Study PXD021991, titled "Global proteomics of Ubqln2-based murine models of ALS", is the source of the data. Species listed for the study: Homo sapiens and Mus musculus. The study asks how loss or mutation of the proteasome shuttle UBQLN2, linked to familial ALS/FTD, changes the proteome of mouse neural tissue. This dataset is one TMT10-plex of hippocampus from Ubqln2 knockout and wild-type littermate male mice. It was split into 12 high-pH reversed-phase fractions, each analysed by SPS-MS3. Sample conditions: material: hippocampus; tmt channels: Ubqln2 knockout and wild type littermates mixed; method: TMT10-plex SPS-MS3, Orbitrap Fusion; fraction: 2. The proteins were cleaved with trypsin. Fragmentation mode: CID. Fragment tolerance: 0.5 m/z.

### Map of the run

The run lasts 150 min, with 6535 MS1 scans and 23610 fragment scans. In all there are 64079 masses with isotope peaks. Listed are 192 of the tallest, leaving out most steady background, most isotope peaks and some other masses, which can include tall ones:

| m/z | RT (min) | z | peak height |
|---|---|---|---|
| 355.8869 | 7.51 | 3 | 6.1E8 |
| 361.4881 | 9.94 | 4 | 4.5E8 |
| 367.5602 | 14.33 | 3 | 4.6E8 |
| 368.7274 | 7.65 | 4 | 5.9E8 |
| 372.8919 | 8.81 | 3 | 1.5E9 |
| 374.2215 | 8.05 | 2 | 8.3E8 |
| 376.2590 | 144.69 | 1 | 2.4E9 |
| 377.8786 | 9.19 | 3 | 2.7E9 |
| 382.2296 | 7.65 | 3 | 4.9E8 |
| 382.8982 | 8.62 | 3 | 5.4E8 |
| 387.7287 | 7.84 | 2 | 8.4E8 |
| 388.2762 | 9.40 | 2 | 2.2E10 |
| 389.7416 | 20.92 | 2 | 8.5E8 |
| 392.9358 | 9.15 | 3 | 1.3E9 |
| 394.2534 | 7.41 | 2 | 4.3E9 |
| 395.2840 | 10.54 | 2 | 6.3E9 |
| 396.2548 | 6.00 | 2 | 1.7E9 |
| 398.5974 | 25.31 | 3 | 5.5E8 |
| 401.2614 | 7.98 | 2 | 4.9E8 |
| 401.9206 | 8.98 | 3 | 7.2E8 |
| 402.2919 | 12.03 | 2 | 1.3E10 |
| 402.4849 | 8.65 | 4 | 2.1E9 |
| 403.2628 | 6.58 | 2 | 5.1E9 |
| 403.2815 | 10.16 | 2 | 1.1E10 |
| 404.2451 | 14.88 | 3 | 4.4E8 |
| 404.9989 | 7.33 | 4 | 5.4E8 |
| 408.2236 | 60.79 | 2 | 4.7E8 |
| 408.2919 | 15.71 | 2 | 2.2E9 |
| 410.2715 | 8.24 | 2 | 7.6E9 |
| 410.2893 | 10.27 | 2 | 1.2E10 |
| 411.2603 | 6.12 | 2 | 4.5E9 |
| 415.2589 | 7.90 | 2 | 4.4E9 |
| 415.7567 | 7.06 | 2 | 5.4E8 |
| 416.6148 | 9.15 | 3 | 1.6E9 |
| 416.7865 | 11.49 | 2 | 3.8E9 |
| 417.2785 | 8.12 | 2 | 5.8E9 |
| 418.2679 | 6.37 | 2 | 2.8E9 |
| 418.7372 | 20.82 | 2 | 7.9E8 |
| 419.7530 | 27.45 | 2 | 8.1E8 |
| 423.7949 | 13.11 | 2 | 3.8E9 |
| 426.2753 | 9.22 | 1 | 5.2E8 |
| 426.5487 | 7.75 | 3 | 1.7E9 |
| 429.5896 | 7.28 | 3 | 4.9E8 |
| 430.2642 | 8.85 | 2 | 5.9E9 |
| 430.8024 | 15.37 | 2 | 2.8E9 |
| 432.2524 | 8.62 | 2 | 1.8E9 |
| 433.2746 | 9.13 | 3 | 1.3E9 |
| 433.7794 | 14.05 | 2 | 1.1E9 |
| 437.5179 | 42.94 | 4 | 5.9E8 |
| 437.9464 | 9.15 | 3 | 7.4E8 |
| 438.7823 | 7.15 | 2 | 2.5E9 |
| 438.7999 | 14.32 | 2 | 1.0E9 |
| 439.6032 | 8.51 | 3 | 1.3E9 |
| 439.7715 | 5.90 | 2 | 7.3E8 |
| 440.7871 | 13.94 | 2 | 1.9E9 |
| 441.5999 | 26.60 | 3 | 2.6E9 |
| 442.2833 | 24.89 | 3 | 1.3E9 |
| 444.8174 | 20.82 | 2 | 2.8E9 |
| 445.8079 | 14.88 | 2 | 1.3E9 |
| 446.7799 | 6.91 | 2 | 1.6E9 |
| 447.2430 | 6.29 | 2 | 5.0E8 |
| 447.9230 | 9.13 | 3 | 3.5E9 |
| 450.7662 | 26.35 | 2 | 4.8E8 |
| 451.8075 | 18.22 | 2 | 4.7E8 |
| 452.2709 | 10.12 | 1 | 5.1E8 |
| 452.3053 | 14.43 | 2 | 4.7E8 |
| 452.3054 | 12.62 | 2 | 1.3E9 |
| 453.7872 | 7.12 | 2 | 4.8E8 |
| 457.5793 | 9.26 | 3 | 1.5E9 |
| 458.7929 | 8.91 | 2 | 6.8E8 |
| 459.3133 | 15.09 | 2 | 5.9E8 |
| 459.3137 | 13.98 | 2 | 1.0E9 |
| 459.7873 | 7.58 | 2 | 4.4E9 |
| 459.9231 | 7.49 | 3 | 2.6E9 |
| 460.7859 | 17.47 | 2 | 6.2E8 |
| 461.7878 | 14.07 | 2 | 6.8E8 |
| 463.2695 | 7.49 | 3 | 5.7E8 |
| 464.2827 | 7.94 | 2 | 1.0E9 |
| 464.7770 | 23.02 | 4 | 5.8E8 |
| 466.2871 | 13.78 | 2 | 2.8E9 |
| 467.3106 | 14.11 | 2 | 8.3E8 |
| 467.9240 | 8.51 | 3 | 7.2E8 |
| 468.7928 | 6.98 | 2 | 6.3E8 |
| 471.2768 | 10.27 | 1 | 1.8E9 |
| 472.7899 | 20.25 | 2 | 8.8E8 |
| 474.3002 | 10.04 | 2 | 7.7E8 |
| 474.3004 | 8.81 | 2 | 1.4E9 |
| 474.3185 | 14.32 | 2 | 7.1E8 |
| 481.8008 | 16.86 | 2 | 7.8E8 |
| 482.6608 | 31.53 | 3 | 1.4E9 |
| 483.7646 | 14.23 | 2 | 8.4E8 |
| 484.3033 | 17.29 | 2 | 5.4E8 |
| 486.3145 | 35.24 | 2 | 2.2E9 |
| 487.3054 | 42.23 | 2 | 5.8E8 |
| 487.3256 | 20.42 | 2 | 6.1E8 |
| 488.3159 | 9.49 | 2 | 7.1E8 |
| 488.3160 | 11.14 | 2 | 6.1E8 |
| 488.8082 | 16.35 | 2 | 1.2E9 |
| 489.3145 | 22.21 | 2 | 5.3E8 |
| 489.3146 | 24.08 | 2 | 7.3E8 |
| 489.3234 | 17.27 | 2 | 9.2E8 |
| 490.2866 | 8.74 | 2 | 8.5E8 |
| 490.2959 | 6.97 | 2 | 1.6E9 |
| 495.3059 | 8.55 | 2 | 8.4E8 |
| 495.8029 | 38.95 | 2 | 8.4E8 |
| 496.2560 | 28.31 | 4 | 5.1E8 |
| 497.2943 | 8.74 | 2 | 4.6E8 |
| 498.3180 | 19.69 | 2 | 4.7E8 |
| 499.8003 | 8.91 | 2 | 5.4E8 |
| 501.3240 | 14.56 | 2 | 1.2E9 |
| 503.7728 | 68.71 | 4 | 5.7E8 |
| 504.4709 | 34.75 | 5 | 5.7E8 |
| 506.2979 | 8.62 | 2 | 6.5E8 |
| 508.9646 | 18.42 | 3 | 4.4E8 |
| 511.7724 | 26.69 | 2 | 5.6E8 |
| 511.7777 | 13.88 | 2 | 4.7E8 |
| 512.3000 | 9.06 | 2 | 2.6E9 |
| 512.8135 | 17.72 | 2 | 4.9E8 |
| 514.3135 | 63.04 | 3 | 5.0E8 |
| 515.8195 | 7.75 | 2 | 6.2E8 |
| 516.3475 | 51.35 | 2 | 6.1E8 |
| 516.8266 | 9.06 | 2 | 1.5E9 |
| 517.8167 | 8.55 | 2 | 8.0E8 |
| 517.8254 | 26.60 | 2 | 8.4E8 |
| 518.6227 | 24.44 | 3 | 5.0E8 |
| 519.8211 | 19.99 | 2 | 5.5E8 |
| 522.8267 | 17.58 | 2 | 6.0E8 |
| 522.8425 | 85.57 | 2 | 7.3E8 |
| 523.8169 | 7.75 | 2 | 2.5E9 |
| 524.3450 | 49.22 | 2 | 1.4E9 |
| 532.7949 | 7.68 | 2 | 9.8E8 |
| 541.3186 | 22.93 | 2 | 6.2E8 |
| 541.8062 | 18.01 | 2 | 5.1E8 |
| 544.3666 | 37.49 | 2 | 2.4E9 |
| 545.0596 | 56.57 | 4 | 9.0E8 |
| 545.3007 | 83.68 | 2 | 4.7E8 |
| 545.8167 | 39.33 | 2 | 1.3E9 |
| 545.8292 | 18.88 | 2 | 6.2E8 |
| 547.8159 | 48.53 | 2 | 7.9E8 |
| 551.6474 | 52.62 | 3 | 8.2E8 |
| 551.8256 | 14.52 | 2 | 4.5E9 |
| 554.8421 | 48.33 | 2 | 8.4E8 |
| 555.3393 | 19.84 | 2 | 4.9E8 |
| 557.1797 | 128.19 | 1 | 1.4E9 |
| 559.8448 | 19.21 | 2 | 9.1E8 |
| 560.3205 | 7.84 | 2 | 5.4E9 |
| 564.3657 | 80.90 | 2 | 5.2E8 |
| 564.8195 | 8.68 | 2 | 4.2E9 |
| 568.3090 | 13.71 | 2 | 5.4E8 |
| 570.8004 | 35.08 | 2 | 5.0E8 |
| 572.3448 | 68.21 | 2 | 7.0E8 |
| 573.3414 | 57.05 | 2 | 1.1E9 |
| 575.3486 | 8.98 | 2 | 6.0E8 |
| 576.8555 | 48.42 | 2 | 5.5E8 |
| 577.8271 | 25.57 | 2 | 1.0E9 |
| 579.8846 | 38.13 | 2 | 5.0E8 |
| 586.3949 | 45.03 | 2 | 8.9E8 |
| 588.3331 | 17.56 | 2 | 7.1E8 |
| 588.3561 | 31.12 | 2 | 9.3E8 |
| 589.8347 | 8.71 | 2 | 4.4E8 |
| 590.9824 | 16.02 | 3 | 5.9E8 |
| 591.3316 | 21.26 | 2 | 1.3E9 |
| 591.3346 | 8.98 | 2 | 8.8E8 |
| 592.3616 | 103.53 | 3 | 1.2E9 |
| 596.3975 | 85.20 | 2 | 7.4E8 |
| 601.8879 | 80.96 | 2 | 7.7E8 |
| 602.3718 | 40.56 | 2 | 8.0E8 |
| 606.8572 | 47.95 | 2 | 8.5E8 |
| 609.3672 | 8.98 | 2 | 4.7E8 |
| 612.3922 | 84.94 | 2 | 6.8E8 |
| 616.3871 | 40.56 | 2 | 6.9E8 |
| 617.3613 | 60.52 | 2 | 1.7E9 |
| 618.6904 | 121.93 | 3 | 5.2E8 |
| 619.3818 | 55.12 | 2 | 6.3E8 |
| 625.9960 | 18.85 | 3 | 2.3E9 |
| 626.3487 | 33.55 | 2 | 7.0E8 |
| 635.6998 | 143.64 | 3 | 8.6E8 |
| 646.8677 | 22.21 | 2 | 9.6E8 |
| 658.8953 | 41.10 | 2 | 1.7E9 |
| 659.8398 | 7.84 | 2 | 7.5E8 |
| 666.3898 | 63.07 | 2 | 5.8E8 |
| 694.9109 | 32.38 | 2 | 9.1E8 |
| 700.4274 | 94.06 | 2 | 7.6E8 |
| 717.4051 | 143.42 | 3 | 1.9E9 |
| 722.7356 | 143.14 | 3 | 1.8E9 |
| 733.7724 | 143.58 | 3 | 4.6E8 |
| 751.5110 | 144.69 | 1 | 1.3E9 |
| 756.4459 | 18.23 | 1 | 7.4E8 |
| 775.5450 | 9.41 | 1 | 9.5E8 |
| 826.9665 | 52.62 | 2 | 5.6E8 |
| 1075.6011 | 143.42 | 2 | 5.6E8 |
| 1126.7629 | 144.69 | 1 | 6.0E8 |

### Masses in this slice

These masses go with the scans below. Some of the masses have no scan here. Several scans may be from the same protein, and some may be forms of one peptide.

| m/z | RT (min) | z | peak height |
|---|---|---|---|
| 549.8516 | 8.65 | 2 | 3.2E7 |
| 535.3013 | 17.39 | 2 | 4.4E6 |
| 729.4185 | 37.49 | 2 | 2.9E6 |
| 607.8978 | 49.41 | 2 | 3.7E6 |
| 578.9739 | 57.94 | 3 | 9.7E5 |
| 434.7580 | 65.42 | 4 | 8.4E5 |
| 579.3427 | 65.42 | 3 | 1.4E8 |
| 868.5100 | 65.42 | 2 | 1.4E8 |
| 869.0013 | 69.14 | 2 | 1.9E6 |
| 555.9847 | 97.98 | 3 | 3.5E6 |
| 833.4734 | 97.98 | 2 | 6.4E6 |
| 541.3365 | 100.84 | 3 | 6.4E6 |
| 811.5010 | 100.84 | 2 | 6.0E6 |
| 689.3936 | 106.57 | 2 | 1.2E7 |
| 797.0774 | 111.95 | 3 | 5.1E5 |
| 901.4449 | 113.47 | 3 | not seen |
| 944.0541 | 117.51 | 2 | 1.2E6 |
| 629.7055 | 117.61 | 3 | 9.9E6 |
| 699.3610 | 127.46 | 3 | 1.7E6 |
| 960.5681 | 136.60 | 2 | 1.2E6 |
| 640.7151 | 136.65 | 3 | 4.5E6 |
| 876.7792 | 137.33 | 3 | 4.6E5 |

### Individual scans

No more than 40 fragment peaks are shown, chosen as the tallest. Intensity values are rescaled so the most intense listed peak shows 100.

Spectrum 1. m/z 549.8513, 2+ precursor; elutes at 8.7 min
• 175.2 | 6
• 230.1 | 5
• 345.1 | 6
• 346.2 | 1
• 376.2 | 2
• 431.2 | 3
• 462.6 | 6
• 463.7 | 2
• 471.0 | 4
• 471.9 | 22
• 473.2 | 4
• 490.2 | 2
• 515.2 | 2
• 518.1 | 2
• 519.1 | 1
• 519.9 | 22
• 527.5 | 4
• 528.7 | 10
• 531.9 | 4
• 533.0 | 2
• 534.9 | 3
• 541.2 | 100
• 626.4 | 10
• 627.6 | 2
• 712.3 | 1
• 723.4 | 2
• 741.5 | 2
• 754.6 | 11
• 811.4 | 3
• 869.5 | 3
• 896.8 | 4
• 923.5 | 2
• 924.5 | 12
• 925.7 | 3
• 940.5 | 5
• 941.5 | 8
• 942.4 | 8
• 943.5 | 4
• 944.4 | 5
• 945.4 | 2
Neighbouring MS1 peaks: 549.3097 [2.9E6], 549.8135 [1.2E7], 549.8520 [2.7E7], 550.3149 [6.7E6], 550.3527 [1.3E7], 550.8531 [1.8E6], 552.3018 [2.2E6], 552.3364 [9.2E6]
Ranked matches:
#1 (tmt)-SRPAAVLR (90%)
Source protein: Cell adhesion molecule 4 (Cadm4, Q8R464)
Explained peaks: {"p-H2O++": 541.2, "b7": 924.5, "y6": 626.4, "y1": 175.2, "b2": 473.2, "b7 isotope": 925.7, "b6": 811.4, "y6 isotope": 627.6}

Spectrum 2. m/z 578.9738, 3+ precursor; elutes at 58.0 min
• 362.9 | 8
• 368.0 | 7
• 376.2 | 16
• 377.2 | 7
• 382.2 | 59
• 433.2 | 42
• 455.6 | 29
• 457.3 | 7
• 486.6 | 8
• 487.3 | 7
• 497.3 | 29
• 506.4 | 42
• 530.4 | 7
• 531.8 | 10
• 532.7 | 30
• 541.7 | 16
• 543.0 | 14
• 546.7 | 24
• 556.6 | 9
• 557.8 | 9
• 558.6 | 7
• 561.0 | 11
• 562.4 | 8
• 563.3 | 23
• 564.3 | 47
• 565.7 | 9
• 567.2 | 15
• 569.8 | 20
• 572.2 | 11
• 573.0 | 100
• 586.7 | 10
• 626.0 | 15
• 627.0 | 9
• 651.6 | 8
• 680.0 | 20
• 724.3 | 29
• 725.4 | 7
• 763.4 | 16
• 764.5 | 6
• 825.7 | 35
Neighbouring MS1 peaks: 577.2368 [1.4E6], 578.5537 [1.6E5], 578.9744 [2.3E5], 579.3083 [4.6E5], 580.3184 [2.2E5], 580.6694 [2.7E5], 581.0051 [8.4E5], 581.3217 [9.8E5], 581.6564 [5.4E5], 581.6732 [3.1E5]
Ranked matches:
#1 (tmt)-IGPEHFTC(cam)MGK(tmt) (99%)
Source protein: DNA topoisomerase 3-beta-1 (Top3b, Q9Z321)
Explained peaks: {"p-H2O+++": 573.0, "b5++ or b2-H2O": 382.2, "y3": 564.3, "b7++": 506.4, "y2": 433.2, "b3": 497.3, "b6++": 455.6, "y4": 724.3, "b5": 763.4, "y1": 376.2, "b8++": 586.7, "y6++": 486.6, "y4 isotope": 725.4, "b5 isotope": 764.5}

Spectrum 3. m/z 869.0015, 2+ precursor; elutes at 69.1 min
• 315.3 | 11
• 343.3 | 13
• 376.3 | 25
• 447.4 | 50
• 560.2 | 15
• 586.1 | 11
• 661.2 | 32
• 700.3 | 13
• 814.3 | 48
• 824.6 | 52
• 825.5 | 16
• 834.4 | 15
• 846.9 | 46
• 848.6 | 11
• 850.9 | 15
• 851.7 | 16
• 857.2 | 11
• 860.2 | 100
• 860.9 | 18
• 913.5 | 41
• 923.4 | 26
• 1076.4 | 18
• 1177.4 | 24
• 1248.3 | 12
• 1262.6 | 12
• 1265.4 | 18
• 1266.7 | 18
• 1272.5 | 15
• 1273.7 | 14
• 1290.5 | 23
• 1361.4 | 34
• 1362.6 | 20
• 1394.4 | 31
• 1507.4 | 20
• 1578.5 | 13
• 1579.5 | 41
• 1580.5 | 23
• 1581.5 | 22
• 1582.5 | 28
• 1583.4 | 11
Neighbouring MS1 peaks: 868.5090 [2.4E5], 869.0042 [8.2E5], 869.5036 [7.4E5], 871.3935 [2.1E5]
Ranked matches:
#1 (tmt)-LQN(deam)NNVYTIAK(tmt) (70%)
#2 (tmt)-LQ(deam)NNNVYTIAK(tmt) (20%)
#3 (tmt)-LQNN(deam)NVYTIAK(tmt) (10%)
The fragments leave the site open.
Source protein: AP-2 complex subunit beta (Ap2b1, Q9DBG3)
Explained peaks (top candidate): {"p-H2O++": 860.2, "y5": 824.6, "y2": 447.4, "b5": 814.3, "b6": 913.5, "b10": 1361.4, "y4": 661.2, "y10": 1394.4, "y6": 923.4, "y1": 376.3, "b8": 1177.4, "b9": 1290.5, "b10 isotope": 1362.6, "b7": 1076.4, "y5 isotope": 825.5, "y3": 560.2, "b9-H2O": 1272.5, "b4": 700.3, "b1": 343.3, "a9": 1262.6, "a1": 315.3, "b3": 586.1}

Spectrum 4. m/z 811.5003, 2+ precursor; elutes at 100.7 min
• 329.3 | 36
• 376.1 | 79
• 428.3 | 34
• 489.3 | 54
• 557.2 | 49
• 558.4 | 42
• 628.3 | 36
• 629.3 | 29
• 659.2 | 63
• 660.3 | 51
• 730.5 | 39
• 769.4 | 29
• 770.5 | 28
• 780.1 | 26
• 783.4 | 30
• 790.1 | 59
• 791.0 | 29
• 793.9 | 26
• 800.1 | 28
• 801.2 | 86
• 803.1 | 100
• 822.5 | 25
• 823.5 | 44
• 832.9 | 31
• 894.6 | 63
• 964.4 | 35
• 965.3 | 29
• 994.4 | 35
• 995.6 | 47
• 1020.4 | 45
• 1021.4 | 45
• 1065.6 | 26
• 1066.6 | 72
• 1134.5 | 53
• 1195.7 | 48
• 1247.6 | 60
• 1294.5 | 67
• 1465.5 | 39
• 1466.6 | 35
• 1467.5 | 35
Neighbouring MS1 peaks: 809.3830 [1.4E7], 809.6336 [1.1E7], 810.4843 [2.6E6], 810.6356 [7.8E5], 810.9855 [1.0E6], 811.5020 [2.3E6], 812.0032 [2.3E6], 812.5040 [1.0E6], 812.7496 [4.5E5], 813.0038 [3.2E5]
Ranked matches:
#1 (tmt)-VVEATAYGLIK(tmt) (99%)
Source protein: Mast/stem cell growth factor receptor Kit (Kit, P05532)
Explained peaks: {"y1": 376.1, "y4": 659.2, "y2": 489.3, "b3": 557.2, "b8": 1020.4, "b1": 329.3, "b4": 628.3, "y7": 994.4, "b2": 428.3, "b6-NH3": 783.4, "b6": 800.1, "y8": 1065.6, "y5": 822.5}

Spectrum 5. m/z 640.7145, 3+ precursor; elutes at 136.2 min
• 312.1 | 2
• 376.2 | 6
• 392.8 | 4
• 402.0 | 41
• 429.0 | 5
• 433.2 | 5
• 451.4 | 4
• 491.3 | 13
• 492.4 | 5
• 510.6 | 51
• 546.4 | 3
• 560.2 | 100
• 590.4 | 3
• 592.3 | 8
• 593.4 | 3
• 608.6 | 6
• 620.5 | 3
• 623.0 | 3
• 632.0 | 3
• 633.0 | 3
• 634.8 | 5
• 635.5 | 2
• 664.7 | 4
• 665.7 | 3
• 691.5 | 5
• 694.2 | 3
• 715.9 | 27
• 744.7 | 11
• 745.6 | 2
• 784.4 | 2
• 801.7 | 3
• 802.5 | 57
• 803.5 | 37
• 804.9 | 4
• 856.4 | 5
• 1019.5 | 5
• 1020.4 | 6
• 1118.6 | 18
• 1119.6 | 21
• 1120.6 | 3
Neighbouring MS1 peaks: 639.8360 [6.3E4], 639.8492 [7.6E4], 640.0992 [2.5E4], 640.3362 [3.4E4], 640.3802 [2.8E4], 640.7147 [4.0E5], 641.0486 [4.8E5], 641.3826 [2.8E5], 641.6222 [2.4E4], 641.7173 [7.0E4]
Ranked matches:
#1 (tmt)-PLM(ox)GVIYVPLTDK(tmt) (99%)
Source protein: Protein-L-isoaspartate(D-aspartate) O-methyltransferase (Pcmt1, P23506)
Explained peaks: {"b8++": 560.2, "y5": 802.5, "b7++": 510.6, "y5++": 402.0, "y5 isotope": 803.5, "b11++": 715.9, "b8": 1118.6, "y2": 491.3, "y3": 592.3, "y1": 376.2, "b6++": 429.0, "b7": 1019.5, "b6": 856.4, "y2 isotope": 492.4, "y6++": 451.4, "y3 isotope": 593.4, "y5-H2O": 784.4}

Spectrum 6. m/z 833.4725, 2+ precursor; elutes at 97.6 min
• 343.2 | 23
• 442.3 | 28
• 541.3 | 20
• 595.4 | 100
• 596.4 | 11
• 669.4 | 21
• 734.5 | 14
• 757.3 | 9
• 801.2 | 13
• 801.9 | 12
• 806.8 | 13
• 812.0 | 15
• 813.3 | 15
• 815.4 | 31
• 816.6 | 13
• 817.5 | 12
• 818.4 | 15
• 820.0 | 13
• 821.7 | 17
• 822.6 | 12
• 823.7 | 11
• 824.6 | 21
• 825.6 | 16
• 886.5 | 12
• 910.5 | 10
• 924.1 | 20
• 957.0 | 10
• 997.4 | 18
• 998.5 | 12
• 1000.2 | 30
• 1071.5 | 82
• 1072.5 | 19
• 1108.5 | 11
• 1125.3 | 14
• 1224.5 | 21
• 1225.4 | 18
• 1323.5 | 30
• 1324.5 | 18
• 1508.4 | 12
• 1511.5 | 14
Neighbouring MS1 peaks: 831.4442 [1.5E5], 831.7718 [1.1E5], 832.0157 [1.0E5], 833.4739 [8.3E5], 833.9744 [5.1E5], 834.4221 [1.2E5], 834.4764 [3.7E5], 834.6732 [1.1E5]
Ranked matches:
#1 (tmt)-LVVQSSIDSSVFR (99%)
Source protein: Mast/stem cell growth factor receptor Kit (Kit, P05532)
Explained peaks: {"y5": 595.4, "b8": 1071.5, "y12": 1323.5, "b2": 442.3, "b1": 343.2, "p-H2O++": 824.6, "b4": 669.4, "y11": 1224.5, "b3": 541.3, "b8 isotope": 1072.5, "y12 isotope": 1324.5, "y11 isotope": 1225.4, "y9": 997.4, "y10": 1125.3, "y9 isotope": 998.5, "y10-NH3": 1108.5, "y5 isotope": 596.4, "y8": 910.5}

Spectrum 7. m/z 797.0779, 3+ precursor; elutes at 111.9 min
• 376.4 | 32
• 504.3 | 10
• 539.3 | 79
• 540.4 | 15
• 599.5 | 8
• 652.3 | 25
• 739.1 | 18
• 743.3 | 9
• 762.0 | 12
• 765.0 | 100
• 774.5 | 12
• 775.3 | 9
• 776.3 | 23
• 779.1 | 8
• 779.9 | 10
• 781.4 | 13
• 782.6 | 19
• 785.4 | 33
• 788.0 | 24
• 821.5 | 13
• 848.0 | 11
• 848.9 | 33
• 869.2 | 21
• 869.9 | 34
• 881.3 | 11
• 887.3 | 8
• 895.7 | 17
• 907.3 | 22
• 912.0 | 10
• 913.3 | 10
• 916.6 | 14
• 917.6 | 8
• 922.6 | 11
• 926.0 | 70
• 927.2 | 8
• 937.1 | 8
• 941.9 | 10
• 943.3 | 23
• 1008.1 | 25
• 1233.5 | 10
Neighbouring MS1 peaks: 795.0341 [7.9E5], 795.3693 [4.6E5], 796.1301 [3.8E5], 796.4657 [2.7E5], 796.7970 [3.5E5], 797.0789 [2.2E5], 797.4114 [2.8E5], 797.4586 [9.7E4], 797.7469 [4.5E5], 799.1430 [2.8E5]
Ranked matches:
#1 TTVLLADM(ox)NDFGTVNEIYK(tmt) (90%)
Source protein: 2-iminobutanoate/2-iminopropanoate deaminase (Rida, P52760)
Explained peaks: {"y11++": 765.0, "y2": 539.3, "b17++": 926.0, "b16++": 869.9, "y1": 376.4, "y3": 652.3, "y2 isotope": 540.4, "y4": 781.4}

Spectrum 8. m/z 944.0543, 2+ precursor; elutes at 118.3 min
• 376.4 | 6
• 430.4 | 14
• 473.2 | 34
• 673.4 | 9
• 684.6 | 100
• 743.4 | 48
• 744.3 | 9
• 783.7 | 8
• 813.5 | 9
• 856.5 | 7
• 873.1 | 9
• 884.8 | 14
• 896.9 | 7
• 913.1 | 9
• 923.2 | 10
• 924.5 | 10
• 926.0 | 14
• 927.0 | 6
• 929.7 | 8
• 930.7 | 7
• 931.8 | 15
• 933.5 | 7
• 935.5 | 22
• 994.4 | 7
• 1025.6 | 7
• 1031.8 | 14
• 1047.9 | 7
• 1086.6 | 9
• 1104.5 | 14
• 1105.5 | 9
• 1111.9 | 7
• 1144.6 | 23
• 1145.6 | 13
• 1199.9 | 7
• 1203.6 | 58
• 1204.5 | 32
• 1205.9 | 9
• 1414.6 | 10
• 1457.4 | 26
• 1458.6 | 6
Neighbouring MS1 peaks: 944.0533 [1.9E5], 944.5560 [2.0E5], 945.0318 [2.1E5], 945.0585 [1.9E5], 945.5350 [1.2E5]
Ranked matches:
#1 (tmt)-SLPTDLTFVPNPK(tmt) (99%)
Source protein: Mast/stem cell growth factor receptor Kit (Kit, P05532)
Explained peaks: {"y4": 684.6, "b9": 1203.6, "b5": 743.4, "y2": 473.2, "b9 isotope": 1204.5, "y11": 1457.4, "y8": 1144.6, "b8": 1104.5, "b2": 430.4, "y7": 1031.8, "y8 isotope": 1145.6, "b11": 1414.6, "b5 isotope": 744.3, "b8 isotope": 1105.5, "b8-H2O": 1086.6, "y5": 783.7, "b6": 856.5, "y1": 376.4, "y11 isotope": 1458.6}

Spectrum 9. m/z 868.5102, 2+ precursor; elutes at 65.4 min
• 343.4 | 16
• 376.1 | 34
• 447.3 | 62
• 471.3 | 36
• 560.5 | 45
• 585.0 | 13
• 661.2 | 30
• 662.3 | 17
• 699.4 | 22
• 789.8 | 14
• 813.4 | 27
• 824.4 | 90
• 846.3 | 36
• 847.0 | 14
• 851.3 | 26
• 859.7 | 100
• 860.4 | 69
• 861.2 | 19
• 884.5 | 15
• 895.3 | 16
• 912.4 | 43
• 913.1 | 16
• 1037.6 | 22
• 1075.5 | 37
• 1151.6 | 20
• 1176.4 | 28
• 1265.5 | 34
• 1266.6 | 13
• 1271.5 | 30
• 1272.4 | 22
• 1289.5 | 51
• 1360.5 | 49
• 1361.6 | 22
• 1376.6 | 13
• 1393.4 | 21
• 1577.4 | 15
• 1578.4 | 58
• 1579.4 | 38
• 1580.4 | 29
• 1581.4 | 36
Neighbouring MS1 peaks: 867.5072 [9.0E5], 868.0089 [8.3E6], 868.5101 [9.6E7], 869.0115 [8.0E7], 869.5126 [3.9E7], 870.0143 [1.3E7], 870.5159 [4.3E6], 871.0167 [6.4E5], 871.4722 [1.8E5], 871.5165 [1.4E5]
Ranked matches:
#1 (tmt)-LQNNNVYTIAK(tmt) (99%)
Source protein: AP-2 complex subunit beta (Ap2b1, Q9DBG3)
Explained peaks: {"p-H2O++": 859.7, "y5": 824.4, "p-NH3++": 860.4, "y2": 447.3, "b9": 1289.5, "b10": 1360.5, "y3": 560.5, "b6": 912.4, "b7": 1075.5, "b2": 471.3, "y9": 1265.5, "y1": 376.1, "b9-H2O": 1271.5, "y4": 661.2, "b8": 1176.4, "b5": 813.4, "b9-H2O isotope": 1272.4, "b10 isotope": 1361.6, "b4": 699.4, "y7": 1037.6, "y10": 1393.4, "y8": 1151.6, "y4 isotope": 662.3, "b1": 343.4, "b6-NH3": 895.3, "b3": 585.0, "y10-NH3": 1376.6, "y9 isotope": 1266.6}

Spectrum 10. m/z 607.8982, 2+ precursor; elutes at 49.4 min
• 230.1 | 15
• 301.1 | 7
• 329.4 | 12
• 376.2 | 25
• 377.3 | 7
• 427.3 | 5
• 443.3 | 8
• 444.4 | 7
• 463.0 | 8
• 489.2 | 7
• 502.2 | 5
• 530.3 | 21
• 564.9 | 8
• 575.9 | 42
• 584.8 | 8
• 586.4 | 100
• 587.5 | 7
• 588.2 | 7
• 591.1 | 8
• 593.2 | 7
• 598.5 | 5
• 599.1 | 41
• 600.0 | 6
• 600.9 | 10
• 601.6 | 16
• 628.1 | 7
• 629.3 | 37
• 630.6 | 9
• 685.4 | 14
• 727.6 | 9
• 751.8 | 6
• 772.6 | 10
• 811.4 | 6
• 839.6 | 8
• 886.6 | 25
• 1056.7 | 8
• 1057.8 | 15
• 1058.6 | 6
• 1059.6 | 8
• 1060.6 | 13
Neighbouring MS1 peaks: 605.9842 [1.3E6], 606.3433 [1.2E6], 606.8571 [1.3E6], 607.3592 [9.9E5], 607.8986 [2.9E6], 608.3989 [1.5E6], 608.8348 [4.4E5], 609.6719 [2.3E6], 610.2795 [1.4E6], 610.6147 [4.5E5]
Ranked matches:
#1 (tmt)-VNSVPLK(tmt) (99%)
Source protein: TBC1 domain family, member 22B (Tbc1d22b, Q80VE5)
Explained peaks: {"y3": 586.4, "p-H2O++": 599.1, "b4": 629.3, "y6": 886.6, "y1": 376.2, "b3": 530.3, "y4": 685.4, "b1": 329.4, "y5": 772.6, "b2": 443.3, "b6": 839.6, "y3 isotope": 587.5, "a1": 301.1, "y1 isotope": 377.3, "y2": 489.2, "a6": 811.4, "a3": 502.2}

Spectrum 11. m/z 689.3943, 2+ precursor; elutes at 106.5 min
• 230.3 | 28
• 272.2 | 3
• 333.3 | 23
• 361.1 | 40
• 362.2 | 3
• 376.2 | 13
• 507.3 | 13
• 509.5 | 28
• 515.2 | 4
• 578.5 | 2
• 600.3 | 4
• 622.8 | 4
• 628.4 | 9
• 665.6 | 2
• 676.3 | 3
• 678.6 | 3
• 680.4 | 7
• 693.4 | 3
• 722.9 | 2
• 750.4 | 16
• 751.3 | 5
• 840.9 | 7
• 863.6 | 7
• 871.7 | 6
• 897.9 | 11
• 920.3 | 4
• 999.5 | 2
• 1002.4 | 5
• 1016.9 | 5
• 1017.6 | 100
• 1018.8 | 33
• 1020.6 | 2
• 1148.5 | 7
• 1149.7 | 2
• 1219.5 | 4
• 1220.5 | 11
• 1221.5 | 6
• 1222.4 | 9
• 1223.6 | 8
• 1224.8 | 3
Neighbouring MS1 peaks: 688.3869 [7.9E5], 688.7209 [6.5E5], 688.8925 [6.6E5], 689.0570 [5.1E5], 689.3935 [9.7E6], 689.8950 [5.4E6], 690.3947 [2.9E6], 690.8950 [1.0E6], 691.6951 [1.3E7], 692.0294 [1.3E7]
Ranked matches:
#1 (tmt)-MPGLGWMK(tmt) (99%)
Source protein: Protein prune homolog 2 (Prune2, Q52KR3)
Explained peaks: {"y7": 1017.6, "b1": 361.1, "y7++": 509.5, "a1": 333.3, "y4": 750.4, "y2": 507.3, "y1": 376.2, "b4": 628.4, "p-H2O++": 680.4, "y5": 863.6, "b6": 871.7, "b7": 1002.4, "y4 isotope": 751.3, "b3": 515.2, "y6": 920.3, "a4": 600.3, "b1 isotope": 362.2, "y3-NH3": 676.3, "y3": 693.4, "y7-H2O": 999.5}

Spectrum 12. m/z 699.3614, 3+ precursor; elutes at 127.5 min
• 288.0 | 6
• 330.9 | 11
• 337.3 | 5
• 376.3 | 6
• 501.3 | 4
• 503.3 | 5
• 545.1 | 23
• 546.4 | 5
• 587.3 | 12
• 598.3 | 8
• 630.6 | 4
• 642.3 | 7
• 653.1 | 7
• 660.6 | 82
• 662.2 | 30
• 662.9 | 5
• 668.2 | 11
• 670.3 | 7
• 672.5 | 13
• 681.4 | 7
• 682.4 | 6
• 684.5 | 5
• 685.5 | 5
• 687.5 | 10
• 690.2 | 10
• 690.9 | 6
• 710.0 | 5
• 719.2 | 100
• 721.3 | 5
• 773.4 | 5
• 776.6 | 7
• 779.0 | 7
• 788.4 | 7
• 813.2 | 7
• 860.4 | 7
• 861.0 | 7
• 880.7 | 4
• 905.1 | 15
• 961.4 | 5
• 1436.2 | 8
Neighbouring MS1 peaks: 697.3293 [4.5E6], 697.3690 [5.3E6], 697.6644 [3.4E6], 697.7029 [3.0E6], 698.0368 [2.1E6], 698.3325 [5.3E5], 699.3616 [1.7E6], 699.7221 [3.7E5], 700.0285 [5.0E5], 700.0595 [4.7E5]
Ranked matches:
#1 (tmt)-EWPPPEDDQLPFGALR (90%)
Source protein: Exonuclease 3'-5' domain-containing protein 2 (Exd2, Q8VEG4)
Explained peaks: {"b10++": 719.2, "y6": 660.6, "b9++": 662.2, "b2": 545.1, "b14++": 905.1, "y6++ or a1": 330.9, "b8++": 598.3, "y14++": 776.6, "y12-H2O++": 670.3, "b9-H2O++": 653.1, "y2": 288.0, "b15++": 961.4, "b4-H2O": 721.3, "y7": 773.4, "y11++": 630.6}

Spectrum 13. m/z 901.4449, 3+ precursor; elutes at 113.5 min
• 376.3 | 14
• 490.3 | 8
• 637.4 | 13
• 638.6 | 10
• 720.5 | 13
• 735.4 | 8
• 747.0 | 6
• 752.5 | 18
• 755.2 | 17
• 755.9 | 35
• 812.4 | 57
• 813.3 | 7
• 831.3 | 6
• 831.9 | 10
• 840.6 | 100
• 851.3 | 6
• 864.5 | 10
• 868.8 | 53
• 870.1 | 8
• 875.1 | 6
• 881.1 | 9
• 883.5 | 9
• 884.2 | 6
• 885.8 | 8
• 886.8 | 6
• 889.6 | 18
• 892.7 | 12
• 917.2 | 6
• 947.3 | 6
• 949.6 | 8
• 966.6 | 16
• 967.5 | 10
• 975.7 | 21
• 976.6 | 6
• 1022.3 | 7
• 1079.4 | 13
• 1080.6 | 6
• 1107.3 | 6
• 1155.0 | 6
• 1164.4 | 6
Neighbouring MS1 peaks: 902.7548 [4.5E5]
Ranked matches:
#1 (tmt)-VSADTC(cam)NTC(cam)EAALLDVDFNK(tmt) with an M+1 precursor (35%)
#2 (tmt)-VSADTC(cam)N(deam)TC(cam)EAALLDVDFNK(tmt) (30%)
#3 other (35%)
A deamidated peptide is hard to tell from a heavier isotope of the unmodified one.
Source protein: DNA topoisomerase 3-beta-1 (Top3b, Q9Z321), if the peptide is right
Explained peaks (top candidate): {"b14++": 868.8, "b16++": 975.7, "y4": 752.5, "b12++": 755.2, "y6": 966.6, "y1": 376.3, "y3": 637.4, "y6 isotope": 967.5, "y4-NH3": 735.4, "y2": 490.3, "b15-H2O++": 917.2}

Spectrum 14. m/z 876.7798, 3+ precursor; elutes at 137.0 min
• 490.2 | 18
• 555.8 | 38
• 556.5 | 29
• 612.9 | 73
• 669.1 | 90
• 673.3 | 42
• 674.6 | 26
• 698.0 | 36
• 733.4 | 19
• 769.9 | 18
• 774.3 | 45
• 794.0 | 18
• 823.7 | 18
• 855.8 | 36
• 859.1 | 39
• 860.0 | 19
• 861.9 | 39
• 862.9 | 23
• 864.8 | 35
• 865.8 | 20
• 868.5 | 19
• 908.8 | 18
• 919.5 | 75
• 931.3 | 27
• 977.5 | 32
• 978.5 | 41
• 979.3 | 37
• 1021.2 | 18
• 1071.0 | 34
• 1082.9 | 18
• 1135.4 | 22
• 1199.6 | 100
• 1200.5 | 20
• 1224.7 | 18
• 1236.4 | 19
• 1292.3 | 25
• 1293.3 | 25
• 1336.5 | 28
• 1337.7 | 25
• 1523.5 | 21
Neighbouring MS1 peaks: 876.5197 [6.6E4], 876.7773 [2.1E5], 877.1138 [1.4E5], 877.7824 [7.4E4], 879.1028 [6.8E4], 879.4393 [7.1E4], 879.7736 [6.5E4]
Ranked matches:
#1 (tmt)-AAAASSPVLLLLGEEDEDEEGAGR (60%)
#2 other (40%)
Source protein: Zinc finger protein 704 (Znf704, Q9ERQ3), if the peptide is right
Explained peaks: {"b22++": 1199.6, "b12++": 669.1, "y8": 861.9, "b10++": 555.8, "b19++": 1071.0, "b12": 1336.5, "y12": 1292.3, "y8 isotope": 862.9, "b20++": 1135.4}

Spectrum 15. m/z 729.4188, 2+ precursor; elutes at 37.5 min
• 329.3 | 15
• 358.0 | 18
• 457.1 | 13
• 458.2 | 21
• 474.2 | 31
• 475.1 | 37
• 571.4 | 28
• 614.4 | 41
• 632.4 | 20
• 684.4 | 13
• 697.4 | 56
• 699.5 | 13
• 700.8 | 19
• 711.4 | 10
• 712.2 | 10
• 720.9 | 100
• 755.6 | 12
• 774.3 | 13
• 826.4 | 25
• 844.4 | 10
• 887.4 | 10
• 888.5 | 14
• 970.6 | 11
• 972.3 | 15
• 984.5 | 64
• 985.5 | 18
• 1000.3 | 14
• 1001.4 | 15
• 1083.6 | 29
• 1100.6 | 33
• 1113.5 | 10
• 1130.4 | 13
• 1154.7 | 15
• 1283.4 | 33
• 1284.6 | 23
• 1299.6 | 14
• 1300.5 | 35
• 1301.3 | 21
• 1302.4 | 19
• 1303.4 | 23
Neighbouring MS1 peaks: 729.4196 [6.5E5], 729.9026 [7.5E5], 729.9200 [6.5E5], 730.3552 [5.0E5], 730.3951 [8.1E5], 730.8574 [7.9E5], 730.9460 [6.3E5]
Ranked matches:
#1 (tmt)-QQQLVSGLAER (99%)
Source protein: Formin-binding protein 4 (Fnbp4, Q6ZQ03)
Explained peaks: {"b3": 614.4, "b10": 1283.4, "y10": 1100.6, "b8": 1083.6, "b5": 826.4, "a2": 458.2, "y6": 632.4, "b1 or y3-NH3": 358.0, "b9": 1154.7, "y9": 972.3, "a4": 699.5, "b7": 970.6, "y8": 844.4}

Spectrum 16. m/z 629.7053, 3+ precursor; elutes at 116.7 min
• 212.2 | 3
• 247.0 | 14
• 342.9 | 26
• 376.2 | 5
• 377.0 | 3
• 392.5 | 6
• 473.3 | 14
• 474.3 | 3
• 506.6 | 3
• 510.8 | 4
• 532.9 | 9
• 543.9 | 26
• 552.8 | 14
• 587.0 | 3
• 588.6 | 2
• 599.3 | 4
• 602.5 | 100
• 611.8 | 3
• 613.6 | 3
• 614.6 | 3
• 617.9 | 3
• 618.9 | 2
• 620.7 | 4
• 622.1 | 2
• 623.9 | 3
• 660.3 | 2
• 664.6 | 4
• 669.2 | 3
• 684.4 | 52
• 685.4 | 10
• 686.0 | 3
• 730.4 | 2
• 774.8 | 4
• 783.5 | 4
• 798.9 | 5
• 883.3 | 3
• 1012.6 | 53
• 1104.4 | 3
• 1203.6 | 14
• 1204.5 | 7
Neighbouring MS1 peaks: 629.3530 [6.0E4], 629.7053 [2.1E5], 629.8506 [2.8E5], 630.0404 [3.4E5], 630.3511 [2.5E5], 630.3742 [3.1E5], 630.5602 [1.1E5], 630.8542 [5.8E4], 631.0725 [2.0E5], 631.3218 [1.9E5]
The same neutral mass as scan 8, at another charge, but 2 min earlier. Shared peaks include that scan's b9, y1, y2, y4 and y5.
Ranked matches:
#1 (tmt)-SLPTDLTFVPNPK(tmt) (90%)
Source protein: Mast/stem cell growth factor receptor Kit (Kit, P05532)
Explained peaks: {"b9++": 602.5, "y4": 684.4, "b8-H2O++": 543.9, "y4++": 342.9, "b8++": 552.8, "b9": 1203.6, "y2": 473.3, "y4 isotope": 685.4, "b9 isotope": 1204.5, "y1": 376.2, "y5": 783.5, "y2 isotope": 474.3}

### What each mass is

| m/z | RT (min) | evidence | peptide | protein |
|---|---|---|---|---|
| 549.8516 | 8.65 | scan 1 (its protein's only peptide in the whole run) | (tmt)-SRPAAVLR | Cadm4 (rests on one peptide) |
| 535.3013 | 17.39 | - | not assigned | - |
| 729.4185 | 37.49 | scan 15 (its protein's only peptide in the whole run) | (tmt)-QQQLVSGLAER | Fnbp4 (rests on one peptide) |
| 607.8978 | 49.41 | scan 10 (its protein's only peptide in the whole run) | (tmt)-VNSVPLK(tmt) | Tbc1d22b (rests on one peptide) |
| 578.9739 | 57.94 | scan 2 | (tmt)-IGPEHFTC(cam)MGK(tmt) | Top3b |
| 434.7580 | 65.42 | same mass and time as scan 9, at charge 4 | (tmt)-LQNNNVYTIAK(tmt) | Ap2b1 |
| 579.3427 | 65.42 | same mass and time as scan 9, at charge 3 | (tmt)-LQNNNVYTIAK(tmt) | Ap2b1 |
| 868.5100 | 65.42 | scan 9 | (tmt)-LQNNNVYTIAK(tmt) | Ap2b1 |
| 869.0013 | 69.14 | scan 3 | (tmt)-LQN(deam)NNVYTIAK(tmt) (site uncertain) | Ap2b1 |
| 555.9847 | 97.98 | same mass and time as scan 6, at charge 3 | (tmt)-LVVQSSIDSSVFR | Kit |
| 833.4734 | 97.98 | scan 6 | (tmt)-LVVQSSIDSSVFR | Kit |
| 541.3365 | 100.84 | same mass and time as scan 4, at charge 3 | (tmt)-VVEATAYGLIK(tmt) | Kit |
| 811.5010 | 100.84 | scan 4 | (tmt)-VVEATAYGLIK(tmt) | Kit |
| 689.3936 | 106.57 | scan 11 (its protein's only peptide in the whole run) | (tmt)-MPGLGWMK(tmt) | Prune2 (rests on one peptide) |
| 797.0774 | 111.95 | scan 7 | TTVLLADM(ox)NDFGTVNEIYK(tmt) | Rida |
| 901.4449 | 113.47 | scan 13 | (tmt)-VSADTC(cam)NTC(cam)EAALLDVDFNK(tmt) with an M+1 precursor (only a guess) | Top3b, if the peptide is right |
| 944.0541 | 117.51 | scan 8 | (tmt)-SLPTDLTFVPNPK(tmt) | Kit |
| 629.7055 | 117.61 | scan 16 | (tmt)-SLPTDLTFVPNPK(tmt) | Kit |
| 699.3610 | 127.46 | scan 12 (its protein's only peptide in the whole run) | (tmt)-EWPPPEDDQLPFGALR | Exd2 (rests on one peptide) |
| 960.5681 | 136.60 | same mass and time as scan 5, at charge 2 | (tmt)-PLM(ox)GVIYVPLTDK(tmt) | Pcmt1 |
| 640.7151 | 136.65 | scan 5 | (tmt)-PLM(ox)GVIYVPLTDK(tmt) | Pcmt1 |
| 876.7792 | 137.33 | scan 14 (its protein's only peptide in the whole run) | (tmt)-AAAASSPVLLLLGEEDEDEEGAGR (uncertain) | Znf704, if the peptide is right (rests on one peptide) |

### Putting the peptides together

- Scans 4, 6, 8 and 16: 3 peptides of Mast/stem cell growth factor receptor Kit (Kit, P05532). These scans cover residues 156-168, 475-487 and 606-616 of its 979 residues.